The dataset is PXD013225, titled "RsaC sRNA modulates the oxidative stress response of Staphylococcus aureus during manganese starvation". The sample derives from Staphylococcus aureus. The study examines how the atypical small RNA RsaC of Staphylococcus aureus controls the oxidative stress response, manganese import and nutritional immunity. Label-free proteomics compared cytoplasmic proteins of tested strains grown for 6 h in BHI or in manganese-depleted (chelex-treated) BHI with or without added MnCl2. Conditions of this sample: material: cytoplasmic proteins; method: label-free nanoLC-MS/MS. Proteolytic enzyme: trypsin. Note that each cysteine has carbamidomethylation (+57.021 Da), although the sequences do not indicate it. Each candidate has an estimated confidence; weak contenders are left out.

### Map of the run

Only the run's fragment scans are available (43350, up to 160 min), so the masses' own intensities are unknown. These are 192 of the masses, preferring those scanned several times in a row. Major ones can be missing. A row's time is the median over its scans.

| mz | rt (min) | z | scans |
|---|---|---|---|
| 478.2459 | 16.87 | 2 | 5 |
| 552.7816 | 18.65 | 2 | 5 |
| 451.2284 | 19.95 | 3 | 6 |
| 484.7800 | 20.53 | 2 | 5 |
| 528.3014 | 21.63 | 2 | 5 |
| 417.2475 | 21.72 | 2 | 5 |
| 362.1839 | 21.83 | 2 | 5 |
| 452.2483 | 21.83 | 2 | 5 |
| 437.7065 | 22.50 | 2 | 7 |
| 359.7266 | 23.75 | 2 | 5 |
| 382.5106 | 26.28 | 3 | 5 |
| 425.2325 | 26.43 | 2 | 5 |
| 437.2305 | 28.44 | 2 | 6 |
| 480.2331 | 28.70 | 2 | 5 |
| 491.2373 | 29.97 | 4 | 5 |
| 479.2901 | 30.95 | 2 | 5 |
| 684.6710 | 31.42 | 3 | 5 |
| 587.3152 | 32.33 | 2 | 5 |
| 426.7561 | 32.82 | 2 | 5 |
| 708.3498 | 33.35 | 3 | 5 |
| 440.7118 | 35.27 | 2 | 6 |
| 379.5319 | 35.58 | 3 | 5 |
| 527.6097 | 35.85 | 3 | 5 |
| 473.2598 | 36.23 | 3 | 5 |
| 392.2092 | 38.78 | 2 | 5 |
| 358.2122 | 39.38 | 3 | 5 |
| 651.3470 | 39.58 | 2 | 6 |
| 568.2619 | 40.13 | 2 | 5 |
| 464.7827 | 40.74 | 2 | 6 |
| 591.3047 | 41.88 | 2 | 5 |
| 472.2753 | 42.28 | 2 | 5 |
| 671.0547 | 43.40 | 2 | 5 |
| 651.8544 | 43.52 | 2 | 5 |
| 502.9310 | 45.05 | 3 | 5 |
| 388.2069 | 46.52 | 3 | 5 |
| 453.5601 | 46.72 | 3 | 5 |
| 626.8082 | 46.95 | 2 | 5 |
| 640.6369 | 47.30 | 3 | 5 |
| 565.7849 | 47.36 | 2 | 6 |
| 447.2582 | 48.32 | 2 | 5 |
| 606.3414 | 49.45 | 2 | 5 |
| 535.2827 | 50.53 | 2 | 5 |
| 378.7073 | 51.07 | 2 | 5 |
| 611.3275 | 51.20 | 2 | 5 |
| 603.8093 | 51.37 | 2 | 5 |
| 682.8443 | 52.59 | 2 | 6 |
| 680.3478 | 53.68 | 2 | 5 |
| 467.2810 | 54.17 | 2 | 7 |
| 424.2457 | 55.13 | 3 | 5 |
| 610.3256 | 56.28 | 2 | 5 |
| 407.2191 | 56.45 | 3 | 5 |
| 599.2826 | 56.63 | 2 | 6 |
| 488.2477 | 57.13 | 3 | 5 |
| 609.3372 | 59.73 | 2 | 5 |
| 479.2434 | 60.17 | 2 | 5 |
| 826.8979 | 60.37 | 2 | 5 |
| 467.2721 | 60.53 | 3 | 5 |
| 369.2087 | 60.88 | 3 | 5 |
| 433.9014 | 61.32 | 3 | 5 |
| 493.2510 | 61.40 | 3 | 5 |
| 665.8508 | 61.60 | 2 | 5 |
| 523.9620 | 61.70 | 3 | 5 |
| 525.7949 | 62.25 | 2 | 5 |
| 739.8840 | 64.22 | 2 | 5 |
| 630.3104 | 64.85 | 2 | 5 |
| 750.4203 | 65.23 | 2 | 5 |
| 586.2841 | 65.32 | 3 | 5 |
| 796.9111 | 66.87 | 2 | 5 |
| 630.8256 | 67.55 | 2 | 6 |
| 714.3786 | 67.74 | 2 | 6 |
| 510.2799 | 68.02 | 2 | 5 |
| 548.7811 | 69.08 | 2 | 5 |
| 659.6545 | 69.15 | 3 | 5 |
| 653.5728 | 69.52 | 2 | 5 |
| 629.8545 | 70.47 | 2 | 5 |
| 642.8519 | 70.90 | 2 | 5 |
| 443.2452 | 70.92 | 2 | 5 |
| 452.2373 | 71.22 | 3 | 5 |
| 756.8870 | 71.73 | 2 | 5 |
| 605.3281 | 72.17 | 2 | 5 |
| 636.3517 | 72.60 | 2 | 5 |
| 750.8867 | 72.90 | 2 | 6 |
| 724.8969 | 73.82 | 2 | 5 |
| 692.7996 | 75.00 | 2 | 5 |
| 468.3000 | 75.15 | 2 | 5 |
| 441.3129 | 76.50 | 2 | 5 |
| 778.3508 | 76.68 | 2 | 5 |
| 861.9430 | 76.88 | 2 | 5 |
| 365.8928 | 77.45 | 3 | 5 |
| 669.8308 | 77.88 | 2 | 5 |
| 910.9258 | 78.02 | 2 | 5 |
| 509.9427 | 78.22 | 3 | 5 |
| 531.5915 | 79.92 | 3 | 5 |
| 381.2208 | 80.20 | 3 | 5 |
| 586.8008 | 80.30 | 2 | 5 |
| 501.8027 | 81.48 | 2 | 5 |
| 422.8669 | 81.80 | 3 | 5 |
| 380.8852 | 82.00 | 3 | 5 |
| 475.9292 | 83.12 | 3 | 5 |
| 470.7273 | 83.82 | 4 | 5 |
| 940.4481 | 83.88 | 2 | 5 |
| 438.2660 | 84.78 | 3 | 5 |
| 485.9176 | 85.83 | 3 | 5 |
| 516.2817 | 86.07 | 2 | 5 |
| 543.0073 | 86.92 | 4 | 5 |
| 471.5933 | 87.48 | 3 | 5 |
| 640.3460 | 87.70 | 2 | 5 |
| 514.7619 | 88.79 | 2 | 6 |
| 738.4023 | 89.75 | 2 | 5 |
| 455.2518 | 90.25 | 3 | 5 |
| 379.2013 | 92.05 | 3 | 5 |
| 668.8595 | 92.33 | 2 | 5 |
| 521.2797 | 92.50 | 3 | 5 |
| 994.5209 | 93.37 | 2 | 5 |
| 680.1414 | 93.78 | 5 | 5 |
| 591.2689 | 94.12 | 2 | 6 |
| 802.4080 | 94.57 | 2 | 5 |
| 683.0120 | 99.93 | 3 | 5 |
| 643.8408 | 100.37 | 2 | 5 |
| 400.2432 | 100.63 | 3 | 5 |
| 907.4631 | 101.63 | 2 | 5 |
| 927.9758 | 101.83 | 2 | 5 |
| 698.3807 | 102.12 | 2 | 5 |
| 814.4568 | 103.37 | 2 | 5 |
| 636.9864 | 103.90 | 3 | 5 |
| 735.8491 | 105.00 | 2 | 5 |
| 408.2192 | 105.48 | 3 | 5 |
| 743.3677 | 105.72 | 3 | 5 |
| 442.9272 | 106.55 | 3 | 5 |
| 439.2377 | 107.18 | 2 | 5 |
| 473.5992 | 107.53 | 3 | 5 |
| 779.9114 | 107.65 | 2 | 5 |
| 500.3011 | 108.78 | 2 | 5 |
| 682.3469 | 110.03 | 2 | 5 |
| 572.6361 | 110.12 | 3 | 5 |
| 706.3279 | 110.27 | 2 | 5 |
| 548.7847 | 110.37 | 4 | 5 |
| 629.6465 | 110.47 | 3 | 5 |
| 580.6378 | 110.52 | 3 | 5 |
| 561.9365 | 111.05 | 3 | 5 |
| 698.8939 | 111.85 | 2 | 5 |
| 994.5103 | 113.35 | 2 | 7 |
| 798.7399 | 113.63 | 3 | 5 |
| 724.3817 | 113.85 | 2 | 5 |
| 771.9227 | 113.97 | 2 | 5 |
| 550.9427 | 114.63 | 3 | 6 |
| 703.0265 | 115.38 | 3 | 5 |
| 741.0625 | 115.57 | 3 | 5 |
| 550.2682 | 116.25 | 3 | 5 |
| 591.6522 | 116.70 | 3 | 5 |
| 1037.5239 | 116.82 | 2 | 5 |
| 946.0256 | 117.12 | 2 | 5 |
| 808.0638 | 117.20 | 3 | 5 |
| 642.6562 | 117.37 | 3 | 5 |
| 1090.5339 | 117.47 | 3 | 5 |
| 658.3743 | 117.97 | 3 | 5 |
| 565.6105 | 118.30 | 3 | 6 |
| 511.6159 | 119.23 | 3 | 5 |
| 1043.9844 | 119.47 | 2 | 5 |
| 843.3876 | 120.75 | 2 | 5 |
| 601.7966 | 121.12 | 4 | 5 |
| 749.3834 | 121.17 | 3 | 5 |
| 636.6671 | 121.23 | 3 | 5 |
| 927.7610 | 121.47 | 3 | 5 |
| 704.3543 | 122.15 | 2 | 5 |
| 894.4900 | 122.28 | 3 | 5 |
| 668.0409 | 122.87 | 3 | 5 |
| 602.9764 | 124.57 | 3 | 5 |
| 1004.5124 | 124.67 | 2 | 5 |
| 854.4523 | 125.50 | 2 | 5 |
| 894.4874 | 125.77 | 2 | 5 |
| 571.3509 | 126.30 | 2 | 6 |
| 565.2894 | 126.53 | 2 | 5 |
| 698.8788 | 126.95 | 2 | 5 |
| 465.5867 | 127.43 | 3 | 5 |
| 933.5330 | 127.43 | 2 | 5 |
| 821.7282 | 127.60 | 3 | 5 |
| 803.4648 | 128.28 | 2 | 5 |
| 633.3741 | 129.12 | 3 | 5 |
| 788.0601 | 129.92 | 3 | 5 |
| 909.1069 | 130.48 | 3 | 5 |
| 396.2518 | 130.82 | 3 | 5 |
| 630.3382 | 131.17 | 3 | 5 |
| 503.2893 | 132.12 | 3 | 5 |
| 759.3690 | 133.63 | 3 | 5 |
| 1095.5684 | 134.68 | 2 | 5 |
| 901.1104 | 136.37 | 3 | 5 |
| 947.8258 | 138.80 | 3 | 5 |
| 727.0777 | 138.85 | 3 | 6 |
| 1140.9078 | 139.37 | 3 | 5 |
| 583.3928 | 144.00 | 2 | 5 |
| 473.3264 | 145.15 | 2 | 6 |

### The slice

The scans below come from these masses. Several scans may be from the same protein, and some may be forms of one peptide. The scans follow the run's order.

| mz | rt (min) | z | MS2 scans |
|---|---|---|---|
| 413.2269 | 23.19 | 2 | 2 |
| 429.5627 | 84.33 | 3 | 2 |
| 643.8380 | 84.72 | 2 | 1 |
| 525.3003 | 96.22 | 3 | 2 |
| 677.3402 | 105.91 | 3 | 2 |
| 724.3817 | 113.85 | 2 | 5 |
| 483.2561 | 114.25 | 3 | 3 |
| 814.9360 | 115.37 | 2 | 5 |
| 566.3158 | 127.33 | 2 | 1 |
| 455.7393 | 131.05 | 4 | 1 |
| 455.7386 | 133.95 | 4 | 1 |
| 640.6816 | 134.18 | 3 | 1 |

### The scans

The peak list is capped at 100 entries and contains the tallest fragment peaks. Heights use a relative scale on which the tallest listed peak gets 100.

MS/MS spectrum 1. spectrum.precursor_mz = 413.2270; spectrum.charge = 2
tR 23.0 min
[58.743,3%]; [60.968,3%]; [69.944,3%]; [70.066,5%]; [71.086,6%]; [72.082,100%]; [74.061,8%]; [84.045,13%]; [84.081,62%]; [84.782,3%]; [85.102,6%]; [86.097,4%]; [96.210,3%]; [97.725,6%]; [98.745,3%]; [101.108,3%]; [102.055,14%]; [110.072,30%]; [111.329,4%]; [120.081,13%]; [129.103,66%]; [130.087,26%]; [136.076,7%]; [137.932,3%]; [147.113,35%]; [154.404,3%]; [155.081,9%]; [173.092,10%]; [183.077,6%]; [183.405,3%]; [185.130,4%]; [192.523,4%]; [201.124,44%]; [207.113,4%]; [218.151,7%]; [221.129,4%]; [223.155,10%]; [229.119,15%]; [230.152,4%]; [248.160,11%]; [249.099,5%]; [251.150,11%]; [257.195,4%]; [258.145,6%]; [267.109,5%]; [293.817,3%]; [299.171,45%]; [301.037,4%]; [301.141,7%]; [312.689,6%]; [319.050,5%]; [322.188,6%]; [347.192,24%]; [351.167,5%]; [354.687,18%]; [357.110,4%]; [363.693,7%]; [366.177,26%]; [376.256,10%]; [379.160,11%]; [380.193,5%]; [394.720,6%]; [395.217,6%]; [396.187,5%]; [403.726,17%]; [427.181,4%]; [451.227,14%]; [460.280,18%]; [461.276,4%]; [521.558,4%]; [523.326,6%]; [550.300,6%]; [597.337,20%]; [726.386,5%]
Peptide call: VEHIAEK
Probability correct: 0.99
Fragment ions: 72.082 -> Imm-V; 84.045 -> Imm-E-18; 84.081 -> Imm-K-17; 86.097 -> Imm-L/I; 101.108 -> Imm-K; 102.055 -> Imm-E; 110.072 -> Imm-H; 129.103 -> y1-18; 130.087 -> y1-17; 147.113 -> y1; 185.130 -> int(IA); 201.124 -> a2; 223.155 -> int(HI-28); 229.119 -> b2; 249.099 -> int(EH-18); 251.150 -> int(HI); 258.145 -> y2-18; 267.109 -> int(EH); 299.171 -> y5^2+; 322.188 -> int(HIA); 347.192 -> y3; 354.687 -> y6-18^2+; 363.693 -> y6^2+; 366.177 -> b3; 380.193 -> int(EHI); 451.227 -> int(EHIA); 460.280 -> y4; 550.300 -> b5; 597.337 -> y5; 726.386 -> y6

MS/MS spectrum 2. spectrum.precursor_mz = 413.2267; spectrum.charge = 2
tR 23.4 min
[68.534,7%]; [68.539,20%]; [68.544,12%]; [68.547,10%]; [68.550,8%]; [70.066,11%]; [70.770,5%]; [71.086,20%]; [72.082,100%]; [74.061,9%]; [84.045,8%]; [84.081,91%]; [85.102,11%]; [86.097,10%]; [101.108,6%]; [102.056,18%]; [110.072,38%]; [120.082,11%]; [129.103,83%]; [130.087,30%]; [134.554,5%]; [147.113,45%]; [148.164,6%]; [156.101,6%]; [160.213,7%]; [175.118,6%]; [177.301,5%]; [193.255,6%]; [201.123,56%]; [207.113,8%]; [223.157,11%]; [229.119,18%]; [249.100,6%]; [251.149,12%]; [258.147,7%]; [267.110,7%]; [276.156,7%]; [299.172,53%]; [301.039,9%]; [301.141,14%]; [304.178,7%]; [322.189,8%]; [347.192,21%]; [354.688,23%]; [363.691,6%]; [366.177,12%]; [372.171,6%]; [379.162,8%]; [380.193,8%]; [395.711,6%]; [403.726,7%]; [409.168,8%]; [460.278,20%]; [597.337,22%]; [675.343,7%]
The same precursor as scan 1 and at about the same time. Shared peaks include scan 1's b2, b3, y1, y3, y4, y5, y5^2+ and y6^2+.
Peptide call: VEHIAEK
Probability correct: 0.99
Fragment ions: 72.082 -> Imm-V; 84.045 -> Imm-E-18; 84.081 -> Imm-K-17; 86.097 -> Imm-L/I; 101.108 -> Imm-K; 102.056 -> Imm-E; 110.072 -> Imm-H; 129.103 -> y1-18; 130.087 -> y1-17; 147.113 -> y1; 201.123 -> a2; 223.157 -> int(HI-28); 229.119 -> b2; 249.100 -> int(EH-18); 251.149 -> int(HI); 258.147 -> y2-18; 267.110 -> int(EH); 276.156 -> y2; 299.172 -> y5^2+; 322.189 -> int(HIA); 347.192 -> y3; 354.688 -> y6-18^2+; 363.691 -> y6^2+; 366.177 -> b3; 380.193 -> int(EHI); 460.278 -> y4; 597.337 -> y5

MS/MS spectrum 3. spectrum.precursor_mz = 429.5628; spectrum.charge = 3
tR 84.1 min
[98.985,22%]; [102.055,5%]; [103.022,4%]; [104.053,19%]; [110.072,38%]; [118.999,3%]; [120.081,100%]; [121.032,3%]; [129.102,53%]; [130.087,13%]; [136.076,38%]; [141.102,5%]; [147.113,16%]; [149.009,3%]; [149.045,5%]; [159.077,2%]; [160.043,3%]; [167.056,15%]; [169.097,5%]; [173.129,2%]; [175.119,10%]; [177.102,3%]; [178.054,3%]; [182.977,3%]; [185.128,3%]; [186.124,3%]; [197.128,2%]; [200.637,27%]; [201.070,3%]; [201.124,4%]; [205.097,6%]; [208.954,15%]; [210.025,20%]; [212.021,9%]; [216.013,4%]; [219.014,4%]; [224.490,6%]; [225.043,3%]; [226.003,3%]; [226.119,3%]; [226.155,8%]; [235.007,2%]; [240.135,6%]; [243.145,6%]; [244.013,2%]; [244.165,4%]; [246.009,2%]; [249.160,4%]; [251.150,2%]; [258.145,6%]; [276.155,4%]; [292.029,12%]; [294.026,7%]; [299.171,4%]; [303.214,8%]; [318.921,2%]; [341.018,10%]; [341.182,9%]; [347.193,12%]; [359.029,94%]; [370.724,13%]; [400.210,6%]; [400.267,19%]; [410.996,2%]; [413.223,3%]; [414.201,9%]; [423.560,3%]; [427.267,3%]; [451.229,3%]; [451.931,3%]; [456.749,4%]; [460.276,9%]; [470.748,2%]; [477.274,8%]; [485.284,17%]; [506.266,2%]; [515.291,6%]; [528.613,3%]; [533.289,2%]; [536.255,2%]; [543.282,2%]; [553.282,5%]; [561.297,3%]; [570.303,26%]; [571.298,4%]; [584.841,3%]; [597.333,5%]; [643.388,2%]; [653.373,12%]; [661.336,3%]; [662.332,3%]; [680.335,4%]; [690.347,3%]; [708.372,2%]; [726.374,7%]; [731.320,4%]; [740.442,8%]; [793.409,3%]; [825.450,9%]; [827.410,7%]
Compared with scan 1, the neutral mass is about 461.23 Da heavier. The peaks in common include that scan's y1, y3, y4, y5, y5^2+ and y6. Shifted by that mass: that scan's b2 to 690.347 (b6 here), b3 to 827.410 (b7 here).
Peptide call: FGEKVEHIAEK
Probability correct: 0.99
Fragment ions: 102.055 -> Imm-E; 110.072 -> Imm-H; 120.081 -> Imm-F; 129.102 -> y1-18; 130.087 -> y1-17; 147.113 -> y1; 177.102 -> a2; 205.097 -> b2; 258.145 -> y2-18; 276.155 -> y2; 299.171 -> y5^2+; 347.193 -> y3; 413.223 -> y7^2+; 414.201 -> b7^2+; 423.560 -> prec-18^3+; 451.229 -> int(EHIA); 460.276 -> y4; 470.748 -> b8^2+; 477.274 -> y8^2+; 506.266 -> b9^2+; 533.289 -> y9-17^2+; 561.297 -> b5; 570.303 -> y10^2+; 597.333 -> y5; 690.347 -> b6; 708.372 -> y6-18; 726.374 -> y6; 825.450 -> y7; 827.410 -> b7

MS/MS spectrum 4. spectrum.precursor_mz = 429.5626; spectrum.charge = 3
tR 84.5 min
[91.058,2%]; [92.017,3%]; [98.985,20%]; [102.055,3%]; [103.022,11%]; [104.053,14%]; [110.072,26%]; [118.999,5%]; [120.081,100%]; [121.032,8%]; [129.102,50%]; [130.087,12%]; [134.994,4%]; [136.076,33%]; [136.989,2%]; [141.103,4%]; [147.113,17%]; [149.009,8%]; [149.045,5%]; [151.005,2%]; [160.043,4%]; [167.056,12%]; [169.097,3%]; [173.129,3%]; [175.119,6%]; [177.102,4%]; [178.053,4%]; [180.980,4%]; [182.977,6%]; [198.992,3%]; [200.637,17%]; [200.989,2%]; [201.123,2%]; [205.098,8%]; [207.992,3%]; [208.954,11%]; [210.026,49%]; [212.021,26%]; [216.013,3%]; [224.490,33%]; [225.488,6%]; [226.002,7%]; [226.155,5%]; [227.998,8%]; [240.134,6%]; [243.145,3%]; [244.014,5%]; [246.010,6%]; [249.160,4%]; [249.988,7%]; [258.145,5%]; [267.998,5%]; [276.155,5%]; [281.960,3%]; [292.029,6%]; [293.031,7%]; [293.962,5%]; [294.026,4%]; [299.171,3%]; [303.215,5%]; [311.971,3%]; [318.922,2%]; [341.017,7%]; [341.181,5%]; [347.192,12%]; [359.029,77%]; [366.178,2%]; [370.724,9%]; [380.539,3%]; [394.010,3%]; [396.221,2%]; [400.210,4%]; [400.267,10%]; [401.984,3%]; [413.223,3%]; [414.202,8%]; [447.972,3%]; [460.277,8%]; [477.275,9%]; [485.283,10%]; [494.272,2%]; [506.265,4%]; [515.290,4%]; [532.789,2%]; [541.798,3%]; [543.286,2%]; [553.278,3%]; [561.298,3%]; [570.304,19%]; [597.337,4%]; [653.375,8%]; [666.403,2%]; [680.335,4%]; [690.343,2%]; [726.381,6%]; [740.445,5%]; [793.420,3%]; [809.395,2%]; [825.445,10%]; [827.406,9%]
Same precursor as scan 3 and at about the same time. The peaks in common include scan 3's y4, y5, y5^2+, y6, y7, y7^2+, y8^2+ and y10^2+.
Peptide call: FGEKVEHIAEK
Probability correct: 0.99
Fragment ions: 102.055 -> Imm-E; 110.072 -> Imm-H; 120.081 -> Imm-F; 129.102 -> y1-18; 130.087 -> y1-17; 147.113 -> y1; 177.102 -> a2; 205.098 -> b2; 258.145 -> y2-18; 276.155 -> y2; 299.171 -> y5^2+; 347.192 -> y3; 366.178 -> int(VEH); 380.539 -> y10^3+; 413.223 -> y7^2+; 414.202 -> b7^2+; 460.277 -> y4; 477.275 -> y8^2+; 494.272 -> int(KVEH); 506.265 -> b9^2+; 532.789 -> y9-18^2+; 541.798 -> y9^2+; 543.286 -> b5-18; 561.298 -> b5; 570.304 -> y10^2+; 597.337 -> y5; 690.343 -> b6; 726.381 -> y6; 809.395 -> b7-18; 825.445 -> y7; 827.406 -> b7

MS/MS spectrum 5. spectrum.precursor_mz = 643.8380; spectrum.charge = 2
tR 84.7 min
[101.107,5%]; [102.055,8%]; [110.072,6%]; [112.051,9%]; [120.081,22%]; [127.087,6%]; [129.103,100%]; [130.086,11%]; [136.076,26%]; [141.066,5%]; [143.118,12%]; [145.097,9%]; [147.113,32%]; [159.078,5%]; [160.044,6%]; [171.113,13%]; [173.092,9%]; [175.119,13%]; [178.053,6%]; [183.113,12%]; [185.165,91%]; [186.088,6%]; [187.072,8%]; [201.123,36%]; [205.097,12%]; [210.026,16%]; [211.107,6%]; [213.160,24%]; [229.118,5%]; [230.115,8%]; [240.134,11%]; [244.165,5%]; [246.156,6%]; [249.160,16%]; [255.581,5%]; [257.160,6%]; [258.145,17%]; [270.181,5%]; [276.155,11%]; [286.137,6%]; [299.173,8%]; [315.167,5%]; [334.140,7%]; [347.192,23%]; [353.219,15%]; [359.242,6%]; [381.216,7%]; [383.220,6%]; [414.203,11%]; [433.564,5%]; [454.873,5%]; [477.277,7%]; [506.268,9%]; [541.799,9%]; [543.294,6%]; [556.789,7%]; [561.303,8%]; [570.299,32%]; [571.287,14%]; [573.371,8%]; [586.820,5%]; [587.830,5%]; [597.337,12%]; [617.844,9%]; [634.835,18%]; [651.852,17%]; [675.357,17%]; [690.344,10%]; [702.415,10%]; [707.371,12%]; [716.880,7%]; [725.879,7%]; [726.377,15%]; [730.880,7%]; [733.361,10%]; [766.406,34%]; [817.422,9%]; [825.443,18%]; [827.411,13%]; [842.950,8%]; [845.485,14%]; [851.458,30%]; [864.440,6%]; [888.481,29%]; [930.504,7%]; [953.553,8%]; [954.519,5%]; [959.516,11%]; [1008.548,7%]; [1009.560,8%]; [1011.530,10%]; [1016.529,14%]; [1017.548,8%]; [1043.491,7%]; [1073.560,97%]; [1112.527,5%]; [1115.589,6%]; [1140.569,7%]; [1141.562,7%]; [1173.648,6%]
The same neutral mass as scan 4, in a different charge state and at about the same time. Recurring here: that scan's y3, y5, y5^2+, y6, y7, y8^2+, y9^2+ and y10^2+.
Peptide call: FGEKVEHIAEK
Probability correct: 0.99
Fragment ions: 101.107 -> Imm-K; 102.055 -> Imm-E; 110.072 -> Imm-H; 120.081 -> Imm-F; 129.103 -> y1-18; 130.086 -> y1-17; 147.113 -> y1; 205.097 -> b2; 258.145 -> y2-18; 276.155 -> y2; 299.173 -> y5^2+; 315.167 -> int(GEK); 334.140 -> b3; 347.192 -> y3; 414.203 -> b7^2+; 477.277 -> y8^2+; 506.268 -> b9^2+; 541.799 -> y9^2+; 543.294 -> b5-18; 561.303 -> b5; 570.299 -> y10^2+; 597.337 -> y5; 634.835 -> prec-18^2+; 690.344 -> b6; 726.377 -> y6; 825.443 -> y7; 827.411 -> b7; 953.553 -> y8; 1011.530 -> b9; 1140.569 -> b10

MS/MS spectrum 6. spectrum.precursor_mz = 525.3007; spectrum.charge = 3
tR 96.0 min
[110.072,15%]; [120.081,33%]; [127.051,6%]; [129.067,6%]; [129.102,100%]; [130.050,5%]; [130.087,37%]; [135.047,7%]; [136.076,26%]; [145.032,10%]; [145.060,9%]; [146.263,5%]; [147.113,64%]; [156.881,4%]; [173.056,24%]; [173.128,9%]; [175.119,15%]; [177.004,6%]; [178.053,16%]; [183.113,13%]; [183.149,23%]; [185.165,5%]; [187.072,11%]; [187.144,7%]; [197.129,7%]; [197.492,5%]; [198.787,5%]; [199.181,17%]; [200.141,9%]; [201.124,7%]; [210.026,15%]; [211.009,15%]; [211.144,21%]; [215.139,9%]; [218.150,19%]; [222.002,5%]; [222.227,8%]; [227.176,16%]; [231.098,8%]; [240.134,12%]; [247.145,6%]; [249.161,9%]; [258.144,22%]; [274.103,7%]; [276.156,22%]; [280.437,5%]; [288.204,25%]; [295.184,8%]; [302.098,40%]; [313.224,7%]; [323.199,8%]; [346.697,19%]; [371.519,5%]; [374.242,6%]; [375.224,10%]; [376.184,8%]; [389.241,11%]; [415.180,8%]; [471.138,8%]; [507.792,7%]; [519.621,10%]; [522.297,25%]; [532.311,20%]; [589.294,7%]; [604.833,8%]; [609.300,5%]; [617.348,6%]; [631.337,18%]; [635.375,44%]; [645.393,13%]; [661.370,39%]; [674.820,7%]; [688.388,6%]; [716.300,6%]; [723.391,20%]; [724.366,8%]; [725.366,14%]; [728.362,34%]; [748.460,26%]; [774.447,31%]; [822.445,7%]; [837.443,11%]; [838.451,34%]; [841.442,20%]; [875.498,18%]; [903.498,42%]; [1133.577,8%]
Peptide call: not identified

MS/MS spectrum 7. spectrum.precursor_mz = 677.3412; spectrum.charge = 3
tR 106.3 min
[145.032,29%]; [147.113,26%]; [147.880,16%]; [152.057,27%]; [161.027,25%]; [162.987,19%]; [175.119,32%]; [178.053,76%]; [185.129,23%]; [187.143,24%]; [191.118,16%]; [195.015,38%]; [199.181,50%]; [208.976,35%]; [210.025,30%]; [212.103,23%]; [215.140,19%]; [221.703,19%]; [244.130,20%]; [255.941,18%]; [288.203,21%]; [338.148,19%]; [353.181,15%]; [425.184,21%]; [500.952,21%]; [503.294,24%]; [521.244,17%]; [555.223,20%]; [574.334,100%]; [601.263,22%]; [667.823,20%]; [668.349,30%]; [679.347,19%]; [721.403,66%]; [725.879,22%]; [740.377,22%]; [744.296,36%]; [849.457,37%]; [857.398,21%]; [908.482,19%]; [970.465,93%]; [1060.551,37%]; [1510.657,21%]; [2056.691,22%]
Peptide call: IIAEHDYQPNQFAQSLR
Probability correct: 0.98
Fragment ions: 175.119 -> y1; 199.181 -> a2; 288.203 -> y2; 338.148 -> int(AEH); 503.294 -> y4; 574.334 -> y5; 667.823 -> y11-17^2+; 679.347 -> b6; 721.403 -> y6; 849.457 -> y7; 970.465 -> b8; 1060.551 -> y9

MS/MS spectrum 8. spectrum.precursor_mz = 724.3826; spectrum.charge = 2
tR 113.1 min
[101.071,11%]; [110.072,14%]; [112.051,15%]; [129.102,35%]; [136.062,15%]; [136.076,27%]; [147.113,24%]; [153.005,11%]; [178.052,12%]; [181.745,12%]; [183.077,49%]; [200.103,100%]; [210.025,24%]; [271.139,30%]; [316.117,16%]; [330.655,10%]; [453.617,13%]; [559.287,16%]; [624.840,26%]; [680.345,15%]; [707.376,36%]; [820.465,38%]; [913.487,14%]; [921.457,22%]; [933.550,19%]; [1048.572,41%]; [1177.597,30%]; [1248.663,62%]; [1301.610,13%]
Peptide call: AQAEDLIQRFEK
Probability correct: 0.99
Fragment ions: 101.071 -> Imm-Q; 129.102 -> y1-18; 147.113 -> y1; 183.077 -> b2-17; 200.103 -> b2; 271.139 -> b3; 624.840 -> y10^2+; 680.345 -> y11-17^2+; 707.376 -> y5; 820.465 -> y6; 933.550 -> y7; 1048.572 -> y8; 1248.663 -> y10

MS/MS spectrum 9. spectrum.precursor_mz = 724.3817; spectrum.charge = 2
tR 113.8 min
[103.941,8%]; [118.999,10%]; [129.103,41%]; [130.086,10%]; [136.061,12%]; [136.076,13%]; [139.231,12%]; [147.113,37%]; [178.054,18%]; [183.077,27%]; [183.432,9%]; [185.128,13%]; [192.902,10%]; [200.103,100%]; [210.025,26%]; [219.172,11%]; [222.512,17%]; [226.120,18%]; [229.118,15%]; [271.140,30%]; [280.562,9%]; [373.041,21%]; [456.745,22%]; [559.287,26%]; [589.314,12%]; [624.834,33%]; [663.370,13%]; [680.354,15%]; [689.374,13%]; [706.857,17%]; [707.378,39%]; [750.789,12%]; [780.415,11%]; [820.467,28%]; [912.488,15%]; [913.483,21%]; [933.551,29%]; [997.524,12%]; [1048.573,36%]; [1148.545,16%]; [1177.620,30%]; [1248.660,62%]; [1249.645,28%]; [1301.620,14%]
Same precursor as scan 8. The peaks in common include that scan's b3, y1, y5, y6, y7, y8, y10 and y10^2+.
Peptide call: AQAEDLIQRFEK
Probability correct: 0.99
Fragment ions: 129.103 -> y1-18; 130.086 -> y1-17; 147.113 -> y1; 183.077 -> b2-17; 200.103 -> b2; 229.118 -> int(DL); 271.140 -> b3; 589.314 -> y9^2+; 624.834 -> y10^2+; 680.354 -> y11-17^2+; 689.374 -> y5-18; 707.378 -> y5; 820.467 -> y6; 933.551 -> y7; 1048.573 -> y8; 1177.620 -> y9; 1248.660 -> y10

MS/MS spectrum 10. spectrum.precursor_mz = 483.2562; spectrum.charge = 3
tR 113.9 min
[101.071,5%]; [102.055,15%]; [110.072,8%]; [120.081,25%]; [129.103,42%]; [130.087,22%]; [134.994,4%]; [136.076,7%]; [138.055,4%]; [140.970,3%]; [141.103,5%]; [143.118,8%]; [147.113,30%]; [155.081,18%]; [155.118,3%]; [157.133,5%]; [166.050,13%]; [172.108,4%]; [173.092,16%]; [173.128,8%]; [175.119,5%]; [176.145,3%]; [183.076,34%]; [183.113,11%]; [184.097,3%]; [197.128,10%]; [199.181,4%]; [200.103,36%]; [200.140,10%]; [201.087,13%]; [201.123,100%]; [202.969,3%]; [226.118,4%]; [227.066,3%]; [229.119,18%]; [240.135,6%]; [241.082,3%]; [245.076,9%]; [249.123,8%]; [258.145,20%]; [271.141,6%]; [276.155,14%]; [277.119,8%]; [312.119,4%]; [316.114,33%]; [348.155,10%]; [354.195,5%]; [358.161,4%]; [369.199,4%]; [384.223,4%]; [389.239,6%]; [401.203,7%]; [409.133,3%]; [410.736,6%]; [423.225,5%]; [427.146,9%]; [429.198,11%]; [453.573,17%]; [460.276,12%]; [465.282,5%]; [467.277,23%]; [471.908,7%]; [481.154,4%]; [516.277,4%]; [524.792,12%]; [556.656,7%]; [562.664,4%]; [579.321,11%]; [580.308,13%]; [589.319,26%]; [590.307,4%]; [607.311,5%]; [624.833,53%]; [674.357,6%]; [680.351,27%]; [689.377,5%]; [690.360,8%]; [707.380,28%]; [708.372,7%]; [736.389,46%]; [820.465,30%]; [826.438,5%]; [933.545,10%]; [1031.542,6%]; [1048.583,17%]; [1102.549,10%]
The same neutral mass as scan 9, in a different charge state and at about the same time. The peaks in common include that scan's b3, y1, y5, y6, y7, y8, y9^2+ and y10^2+.
Peptide call: AQAEDLIQRFEK
Probability correct: 0.99
Fragment ions: 101.071 -> Imm-Q; 102.055 -> Imm-E; 120.081 -> Imm-F; 129.103 -> y1-18; 130.087 -> y1-17; 147.113 -> y1; 172.108 -> a2; 173.092 -> int(AE-28); 183.076 -> b2-17; 200.103 -> b2; 201.087 -> int(AE); 201.123 -> int(DL-28); 227.066 -> int(ED-18); 229.119 -> int(DL); 245.076 -> int(ED); 249.123 -> int(FE-28); 258.145 -> y2-18; 271.141 -> b3; 276.155 -> y2; 277.119 -> int(FE); 316.114 -> int(AED); 354.195 -> y5^2+; 358.161 -> int(EDL); 410.736 -> y6^2+; 423.225 -> y3; 429.198 -> int(AEDL); 467.277 -> y7^2+; 516.277 -> y8-17^2+; 524.792 -> y8^2+; 579.321 -> y4; 580.308 -> y9-18^2+; 589.319 -> y9^2+; 624.833 -> y10^2+; 680.351 -> y11-17^2+; 689.377 -> y5-18; 690.360 -> y5-17; 707.380 -> y5; 820.465 -> y6; 933.545 -> y7; 1031.542 -> y8-17; 1048.583 -> y8

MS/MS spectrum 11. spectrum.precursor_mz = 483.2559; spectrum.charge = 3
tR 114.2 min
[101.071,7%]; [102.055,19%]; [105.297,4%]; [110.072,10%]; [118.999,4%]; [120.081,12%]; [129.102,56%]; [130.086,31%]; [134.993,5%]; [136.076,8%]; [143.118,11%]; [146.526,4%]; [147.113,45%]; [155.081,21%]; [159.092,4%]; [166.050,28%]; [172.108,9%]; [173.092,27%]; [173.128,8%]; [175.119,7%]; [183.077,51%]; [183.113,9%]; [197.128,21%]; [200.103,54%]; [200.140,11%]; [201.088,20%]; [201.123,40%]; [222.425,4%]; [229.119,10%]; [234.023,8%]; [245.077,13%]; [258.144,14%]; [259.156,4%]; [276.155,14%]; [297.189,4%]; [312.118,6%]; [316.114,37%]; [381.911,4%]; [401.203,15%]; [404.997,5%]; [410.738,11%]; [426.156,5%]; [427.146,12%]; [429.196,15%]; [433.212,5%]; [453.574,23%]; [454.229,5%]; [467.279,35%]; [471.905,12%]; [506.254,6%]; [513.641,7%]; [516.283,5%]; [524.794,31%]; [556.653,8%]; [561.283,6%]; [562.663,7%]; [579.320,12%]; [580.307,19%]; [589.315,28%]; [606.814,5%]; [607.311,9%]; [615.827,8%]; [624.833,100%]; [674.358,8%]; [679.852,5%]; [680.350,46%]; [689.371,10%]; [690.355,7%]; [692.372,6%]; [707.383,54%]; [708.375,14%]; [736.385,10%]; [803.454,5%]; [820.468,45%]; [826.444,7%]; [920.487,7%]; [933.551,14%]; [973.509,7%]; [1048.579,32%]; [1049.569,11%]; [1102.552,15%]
The same precursor as scan 10 and at about the same time. Shared peaks include that scan's y6, y6^2+, y7, y7^2+, y8, y8^2+, y9^2+ and y10^2+.
Peptide call: AQAEDLIQRFEK
Probability correct: 0.99
Fragment ions: 101.071 -> Imm-Q; 102.055 -> Imm-E; 120.081 -> Imm-F; 129.102 -> y1-18; 130.086 -> y1-17; 147.113 -> y1; 172.108 -> a2; 173.092 -> int(AE-28); 183.077 -> b2-17; 200.103 -> b2; 201.088 -> int(AE); 201.123 -> int(DL-28); 229.119 -> int(DL); 245.077 -> int(ED); 258.144 -> y2-18; 276.155 -> y2; 316.114 -> int(AED); 410.738 -> y6^2+; 429.196 -> int(AEDL); 467.279 -> y7^2+; 516.283 -> y8-17^2+; 524.794 -> y8^2+; 579.320 -> y4; 580.307 -> y9-18^2+; 589.315 -> y9^2+; 615.827 -> y10-18^2+; 624.833 -> y10^2+; 679.852 -> y11-18^2+; 680.350 -> y11-17^2+; 689.371 -> y5-18; 690.355 -> y5-17; 707.383 -> y5; 820.468 -> y6; 933.551 -> y7; 1048.579 -> y8

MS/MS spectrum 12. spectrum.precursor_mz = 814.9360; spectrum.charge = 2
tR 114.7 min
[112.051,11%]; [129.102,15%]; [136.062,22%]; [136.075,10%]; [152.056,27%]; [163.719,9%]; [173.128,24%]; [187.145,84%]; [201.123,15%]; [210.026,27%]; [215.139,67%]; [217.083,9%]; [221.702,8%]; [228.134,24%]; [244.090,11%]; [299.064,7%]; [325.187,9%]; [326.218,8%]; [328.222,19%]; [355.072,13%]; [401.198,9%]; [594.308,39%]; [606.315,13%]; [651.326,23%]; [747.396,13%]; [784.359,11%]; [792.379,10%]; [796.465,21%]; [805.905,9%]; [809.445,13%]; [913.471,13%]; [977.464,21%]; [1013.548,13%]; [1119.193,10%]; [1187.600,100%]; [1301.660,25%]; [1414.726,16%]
Peptide call: TILNPINAWSDKEK
Probability correct: 0.90
Fragment ions: 129.102 -> y1-18; 187.145 -> a2; 215.139 -> b2; 228.134 -> int(LN); 325.187 -> int(LNP); 328.222 -> b3; 594.308 -> y10^2+; 606.315 -> y5; 651.326 -> y11^2+; 792.379 -> y6; 977.464 -> y8; 1187.600 -> y10; 1301.660 -> y11; 1414.726 -> y12

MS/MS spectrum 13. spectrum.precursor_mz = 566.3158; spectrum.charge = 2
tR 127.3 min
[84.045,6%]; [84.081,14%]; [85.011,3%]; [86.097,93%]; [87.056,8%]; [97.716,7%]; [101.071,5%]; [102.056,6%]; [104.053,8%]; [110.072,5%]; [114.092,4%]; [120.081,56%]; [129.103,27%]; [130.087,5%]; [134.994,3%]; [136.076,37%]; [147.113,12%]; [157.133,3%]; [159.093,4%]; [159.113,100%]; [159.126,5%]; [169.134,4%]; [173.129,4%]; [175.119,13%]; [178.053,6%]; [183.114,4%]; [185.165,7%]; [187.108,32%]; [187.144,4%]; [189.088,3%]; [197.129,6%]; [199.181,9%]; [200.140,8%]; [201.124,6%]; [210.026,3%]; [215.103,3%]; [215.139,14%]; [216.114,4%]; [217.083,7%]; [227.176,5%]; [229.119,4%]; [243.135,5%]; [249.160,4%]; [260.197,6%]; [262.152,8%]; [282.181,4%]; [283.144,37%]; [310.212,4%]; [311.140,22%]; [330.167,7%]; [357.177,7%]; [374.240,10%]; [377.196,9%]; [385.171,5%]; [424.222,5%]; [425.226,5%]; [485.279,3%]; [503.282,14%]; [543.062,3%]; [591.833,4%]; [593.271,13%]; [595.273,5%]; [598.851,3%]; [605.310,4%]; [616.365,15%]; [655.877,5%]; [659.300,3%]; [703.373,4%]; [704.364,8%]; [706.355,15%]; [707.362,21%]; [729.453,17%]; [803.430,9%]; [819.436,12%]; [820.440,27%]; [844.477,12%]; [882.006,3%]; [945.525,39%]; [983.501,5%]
Peptide call: SVTDLLENLK
Probability correct: 0.99
Fragment ions: 84.045 -> Imm-E-18; 84.081 -> Imm-K-17; 86.097 -> Imm-L/I; 87.056 -> Imm-N; 102.056 -> Imm-E; 129.103 -> y1-18; 130.087 -> y1-17; 147.113 -> y1; 159.113 -> a2; 187.108 -> b2; 260.197 -> y2; 330.167 -> int(TDL); 357.177 -> int(LEN); 374.240 -> y3; 385.171 -> b4-18; 503.282 -> y4; 616.365 -> y5; 729.453 -> y6; 844.477 -> y7; 945.525 -> y8
Another precursor seems to contribute: FYLITDAMR, charge 2, m/z 565.29; its peaks: 175.119 -> y1; 311.140 -> b2; 377.196 -> y3; 424.222 -> b3; 593.271 -> y5; 706.355 -> y6; 819.436 -> y7

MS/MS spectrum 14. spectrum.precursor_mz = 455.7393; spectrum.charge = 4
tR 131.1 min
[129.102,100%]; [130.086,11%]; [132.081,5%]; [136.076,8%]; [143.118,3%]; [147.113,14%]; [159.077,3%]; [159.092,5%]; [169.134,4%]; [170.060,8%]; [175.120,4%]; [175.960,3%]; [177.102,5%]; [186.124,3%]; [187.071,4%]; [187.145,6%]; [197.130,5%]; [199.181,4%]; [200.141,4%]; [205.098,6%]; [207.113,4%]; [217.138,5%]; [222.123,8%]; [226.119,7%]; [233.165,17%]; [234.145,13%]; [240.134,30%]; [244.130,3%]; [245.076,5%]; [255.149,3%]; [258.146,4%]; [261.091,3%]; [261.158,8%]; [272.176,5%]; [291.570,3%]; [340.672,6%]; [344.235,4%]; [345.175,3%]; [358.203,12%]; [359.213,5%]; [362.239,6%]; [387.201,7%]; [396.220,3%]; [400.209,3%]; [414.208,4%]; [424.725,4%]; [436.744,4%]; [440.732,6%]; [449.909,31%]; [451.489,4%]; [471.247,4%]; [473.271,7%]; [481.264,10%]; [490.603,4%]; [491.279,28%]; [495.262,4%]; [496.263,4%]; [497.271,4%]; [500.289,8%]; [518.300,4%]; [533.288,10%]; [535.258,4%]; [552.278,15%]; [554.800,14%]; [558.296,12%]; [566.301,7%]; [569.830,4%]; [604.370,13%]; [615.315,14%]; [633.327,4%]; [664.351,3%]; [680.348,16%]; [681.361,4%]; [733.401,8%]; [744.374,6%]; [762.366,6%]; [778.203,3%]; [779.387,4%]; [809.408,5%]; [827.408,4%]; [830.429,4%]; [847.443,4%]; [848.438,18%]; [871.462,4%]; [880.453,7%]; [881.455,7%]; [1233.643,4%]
Against scan 3, the neutral mass is about 533.26 Da heavier. The peaks in common include scan 3's b2, b7, b7^2+ and y1. Moved by the same mass: that scan's y2 to 809.408 (y7 here), y3 to 880.453 (y8 here).
Peptide call: FGEKVEHIAEKGSFNK
Probability correct: 0.99
Fragment ions: 129.102 -> y1-18; 130.086 -> y1-17; 147.113 -> y1; 177.102 -> a2; 205.098 -> b2; 244.130 -> y2-17; 261.158 -> y2; 414.208 -> b7^2+; 440.732 -> y8^2+; 451.489 -> prec-17^4+; 495.262 -> y4; 496.263 -> y13^3+; 497.271 -> y9^2+; 535.258 -> y5-17; 552.278 -> y5; 558.296 -> y15^3+; 809.408 -> y7; 827.408 -> b7; 880.453 -> y8; 881.455 -> y8 isotope

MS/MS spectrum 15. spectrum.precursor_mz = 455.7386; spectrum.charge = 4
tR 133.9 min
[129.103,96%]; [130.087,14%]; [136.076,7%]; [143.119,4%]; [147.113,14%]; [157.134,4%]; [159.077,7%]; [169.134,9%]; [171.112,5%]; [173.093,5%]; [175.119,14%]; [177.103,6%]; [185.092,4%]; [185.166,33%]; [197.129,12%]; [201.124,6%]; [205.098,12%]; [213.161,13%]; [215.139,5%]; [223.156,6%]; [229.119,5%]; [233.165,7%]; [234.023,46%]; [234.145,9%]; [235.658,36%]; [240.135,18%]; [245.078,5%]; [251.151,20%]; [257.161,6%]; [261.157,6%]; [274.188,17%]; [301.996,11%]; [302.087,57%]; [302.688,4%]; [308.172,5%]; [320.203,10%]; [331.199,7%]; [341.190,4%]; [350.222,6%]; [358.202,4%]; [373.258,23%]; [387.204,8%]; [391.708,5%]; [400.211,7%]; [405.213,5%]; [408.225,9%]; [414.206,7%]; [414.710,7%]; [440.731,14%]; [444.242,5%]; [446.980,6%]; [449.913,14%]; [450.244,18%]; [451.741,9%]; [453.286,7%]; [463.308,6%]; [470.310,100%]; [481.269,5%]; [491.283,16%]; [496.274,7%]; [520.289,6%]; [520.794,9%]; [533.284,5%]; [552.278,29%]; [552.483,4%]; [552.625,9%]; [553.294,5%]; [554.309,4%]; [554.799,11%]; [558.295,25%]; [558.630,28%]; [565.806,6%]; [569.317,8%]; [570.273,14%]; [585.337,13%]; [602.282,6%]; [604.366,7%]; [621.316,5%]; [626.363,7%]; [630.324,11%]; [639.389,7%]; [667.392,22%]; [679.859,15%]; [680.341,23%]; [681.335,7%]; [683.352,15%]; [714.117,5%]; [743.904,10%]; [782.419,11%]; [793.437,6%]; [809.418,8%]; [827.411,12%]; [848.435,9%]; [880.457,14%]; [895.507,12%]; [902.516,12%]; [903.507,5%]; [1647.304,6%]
Same precursor as scan 14, but 3 min later. The peaks in common include scan 14's y1, y2, y5, y7, y8, y8^2+, y13^3+ and y15^3+.
Peptide call: FGEKVEHIAEKGSFNK
Probability correct: 0.99
Fragment ions: 129.103 -> y1-18; 130.087 -> y1-17; 147.113 -> y1; 177.103 -> a2; 205.098 -> b2; 261.157 -> y2; 405.213 -> y7^2+; 408.225 -> y3; 414.206 -> b7^2+; 414.710 -> b7^2+ isotope; 440.731 -> y8^2+; 496.274 -> y13^3+; 552.278 -> y5; 558.295 -> y15^3+; 558.630 -> y15^3+ isotope; 565.806 -> y10^2+; 621.316 -> y11-18^2+; 630.324 -> y11^2+; 679.859 -> y12^2+; 743.904 -> y13^2+; 809.418 -> y7; 827.411 -> b7; 880.457 -> y8

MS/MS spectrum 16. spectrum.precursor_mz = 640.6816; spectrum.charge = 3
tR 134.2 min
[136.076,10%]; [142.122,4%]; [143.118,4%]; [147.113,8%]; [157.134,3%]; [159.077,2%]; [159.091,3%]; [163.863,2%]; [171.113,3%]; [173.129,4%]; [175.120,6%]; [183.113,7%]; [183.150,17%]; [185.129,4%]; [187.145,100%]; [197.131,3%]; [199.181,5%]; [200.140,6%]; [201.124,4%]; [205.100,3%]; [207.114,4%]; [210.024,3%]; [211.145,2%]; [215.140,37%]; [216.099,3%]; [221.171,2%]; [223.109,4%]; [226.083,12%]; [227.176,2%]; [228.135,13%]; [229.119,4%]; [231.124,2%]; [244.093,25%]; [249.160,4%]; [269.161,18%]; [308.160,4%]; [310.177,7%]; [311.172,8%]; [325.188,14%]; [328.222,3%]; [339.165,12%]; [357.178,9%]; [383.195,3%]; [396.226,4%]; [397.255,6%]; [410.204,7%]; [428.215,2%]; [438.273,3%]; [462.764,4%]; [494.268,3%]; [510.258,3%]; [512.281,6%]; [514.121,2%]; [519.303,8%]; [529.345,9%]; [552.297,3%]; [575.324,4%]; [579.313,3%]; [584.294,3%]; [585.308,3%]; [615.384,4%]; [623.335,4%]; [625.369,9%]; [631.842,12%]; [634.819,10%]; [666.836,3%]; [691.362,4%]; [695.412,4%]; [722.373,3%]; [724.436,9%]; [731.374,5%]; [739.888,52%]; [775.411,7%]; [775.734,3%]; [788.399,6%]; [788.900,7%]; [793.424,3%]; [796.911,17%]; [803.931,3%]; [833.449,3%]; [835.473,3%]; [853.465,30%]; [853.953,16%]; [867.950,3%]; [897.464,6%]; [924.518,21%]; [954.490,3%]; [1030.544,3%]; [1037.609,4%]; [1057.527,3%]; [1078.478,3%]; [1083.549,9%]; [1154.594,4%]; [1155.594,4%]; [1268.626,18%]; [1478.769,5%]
Compared with scan 12, the neutral mass is about 291.17 Da heavier. Shared peaks include scan 12's b2 and b3. Shifted by that mass, divided by the ion's charge: scan 12's y5 to 897.464 (y7 here), y6 to 1083.549 (y8 here), y8 to 1268.626 (y10 here), y10 to 1478.769 (y12 here), y10^2+ to 739.888 (y12^2+ here).
Peptide call: TILNPINAWSDKEKYK
Probability correct: 0.99
Fragment ions: 136.076 -> Imm-Y; 147.113 -> y1; 159.091 -> Imm-W; 183.150 -> int(PI-28); 187.145 -> a2; 197.131 -> b2-18; 199.181 -> int(IL-28); 200.140 -> int(LN-28); 211.145 -> int(PI); 215.140 -> b2; 227.176 -> int(IL); 228.135 -> int(LN); 310.177 -> y2; 325.188 -> int(LNP); 328.222 -> b3; 396.226 -> int(PINA); 438.273 -> y3; 634.819 -> y10^2+; 691.362 -> y11^2+; 695.412 -> y5; 731.374 -> y12-17^2+; 739.888 -> y12^2+; 788.399 -> y13-17^2+; 788.900 -> y13-17^2+ isotope; 796.911 -> y13^2+; 897.464 -> y7; 1083.549 -> y8; 1154.594 -> y9; 1155.594 -> y9 isotope; 1268.626 -> y10; 1478.769 -> y12

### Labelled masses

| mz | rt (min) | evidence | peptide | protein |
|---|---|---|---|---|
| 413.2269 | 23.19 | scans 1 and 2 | VEHIAEK | pckA |
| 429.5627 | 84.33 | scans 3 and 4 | FGEKVEHIAEK | pckA |
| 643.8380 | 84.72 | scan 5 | FGEKVEHIAEK | pckA |
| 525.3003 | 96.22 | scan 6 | not assigned | - |
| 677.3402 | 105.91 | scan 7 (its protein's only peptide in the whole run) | IIAEHDYQPNQFAQSLR | LacI family transcriptional regulator (A0A641A4A9) (rests on one peptide) |
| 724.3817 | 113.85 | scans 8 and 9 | AQAEDLIQRFEK | pckA |
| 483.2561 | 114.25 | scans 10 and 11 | AQAEDLIQRFEK | pckA |
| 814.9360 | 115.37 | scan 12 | TILNPINAWSDKEK | pckA |
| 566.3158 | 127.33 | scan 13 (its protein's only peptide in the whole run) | SVTDLLENLK | Thioredoxin (W8U0N0) (rests on one peptide) |
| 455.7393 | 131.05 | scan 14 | FGEKVEHIAEKGSFNK | pckA |
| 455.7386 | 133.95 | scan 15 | FGEKVEHIAEKGSFNK | pckA |
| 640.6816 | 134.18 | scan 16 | TILNPINAWSDKEKYK | pckA |

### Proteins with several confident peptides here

- Scans 1, 2, 3, 4, 5, 8, 9, 10, 11, 12, 14, 15 and 16: 6 peptides of Phosphoenolpyruvate carboxykinase (ATP) (pckA, P0C1S4). These scans cover residues 483-510 and 515-530 of its 530 residues.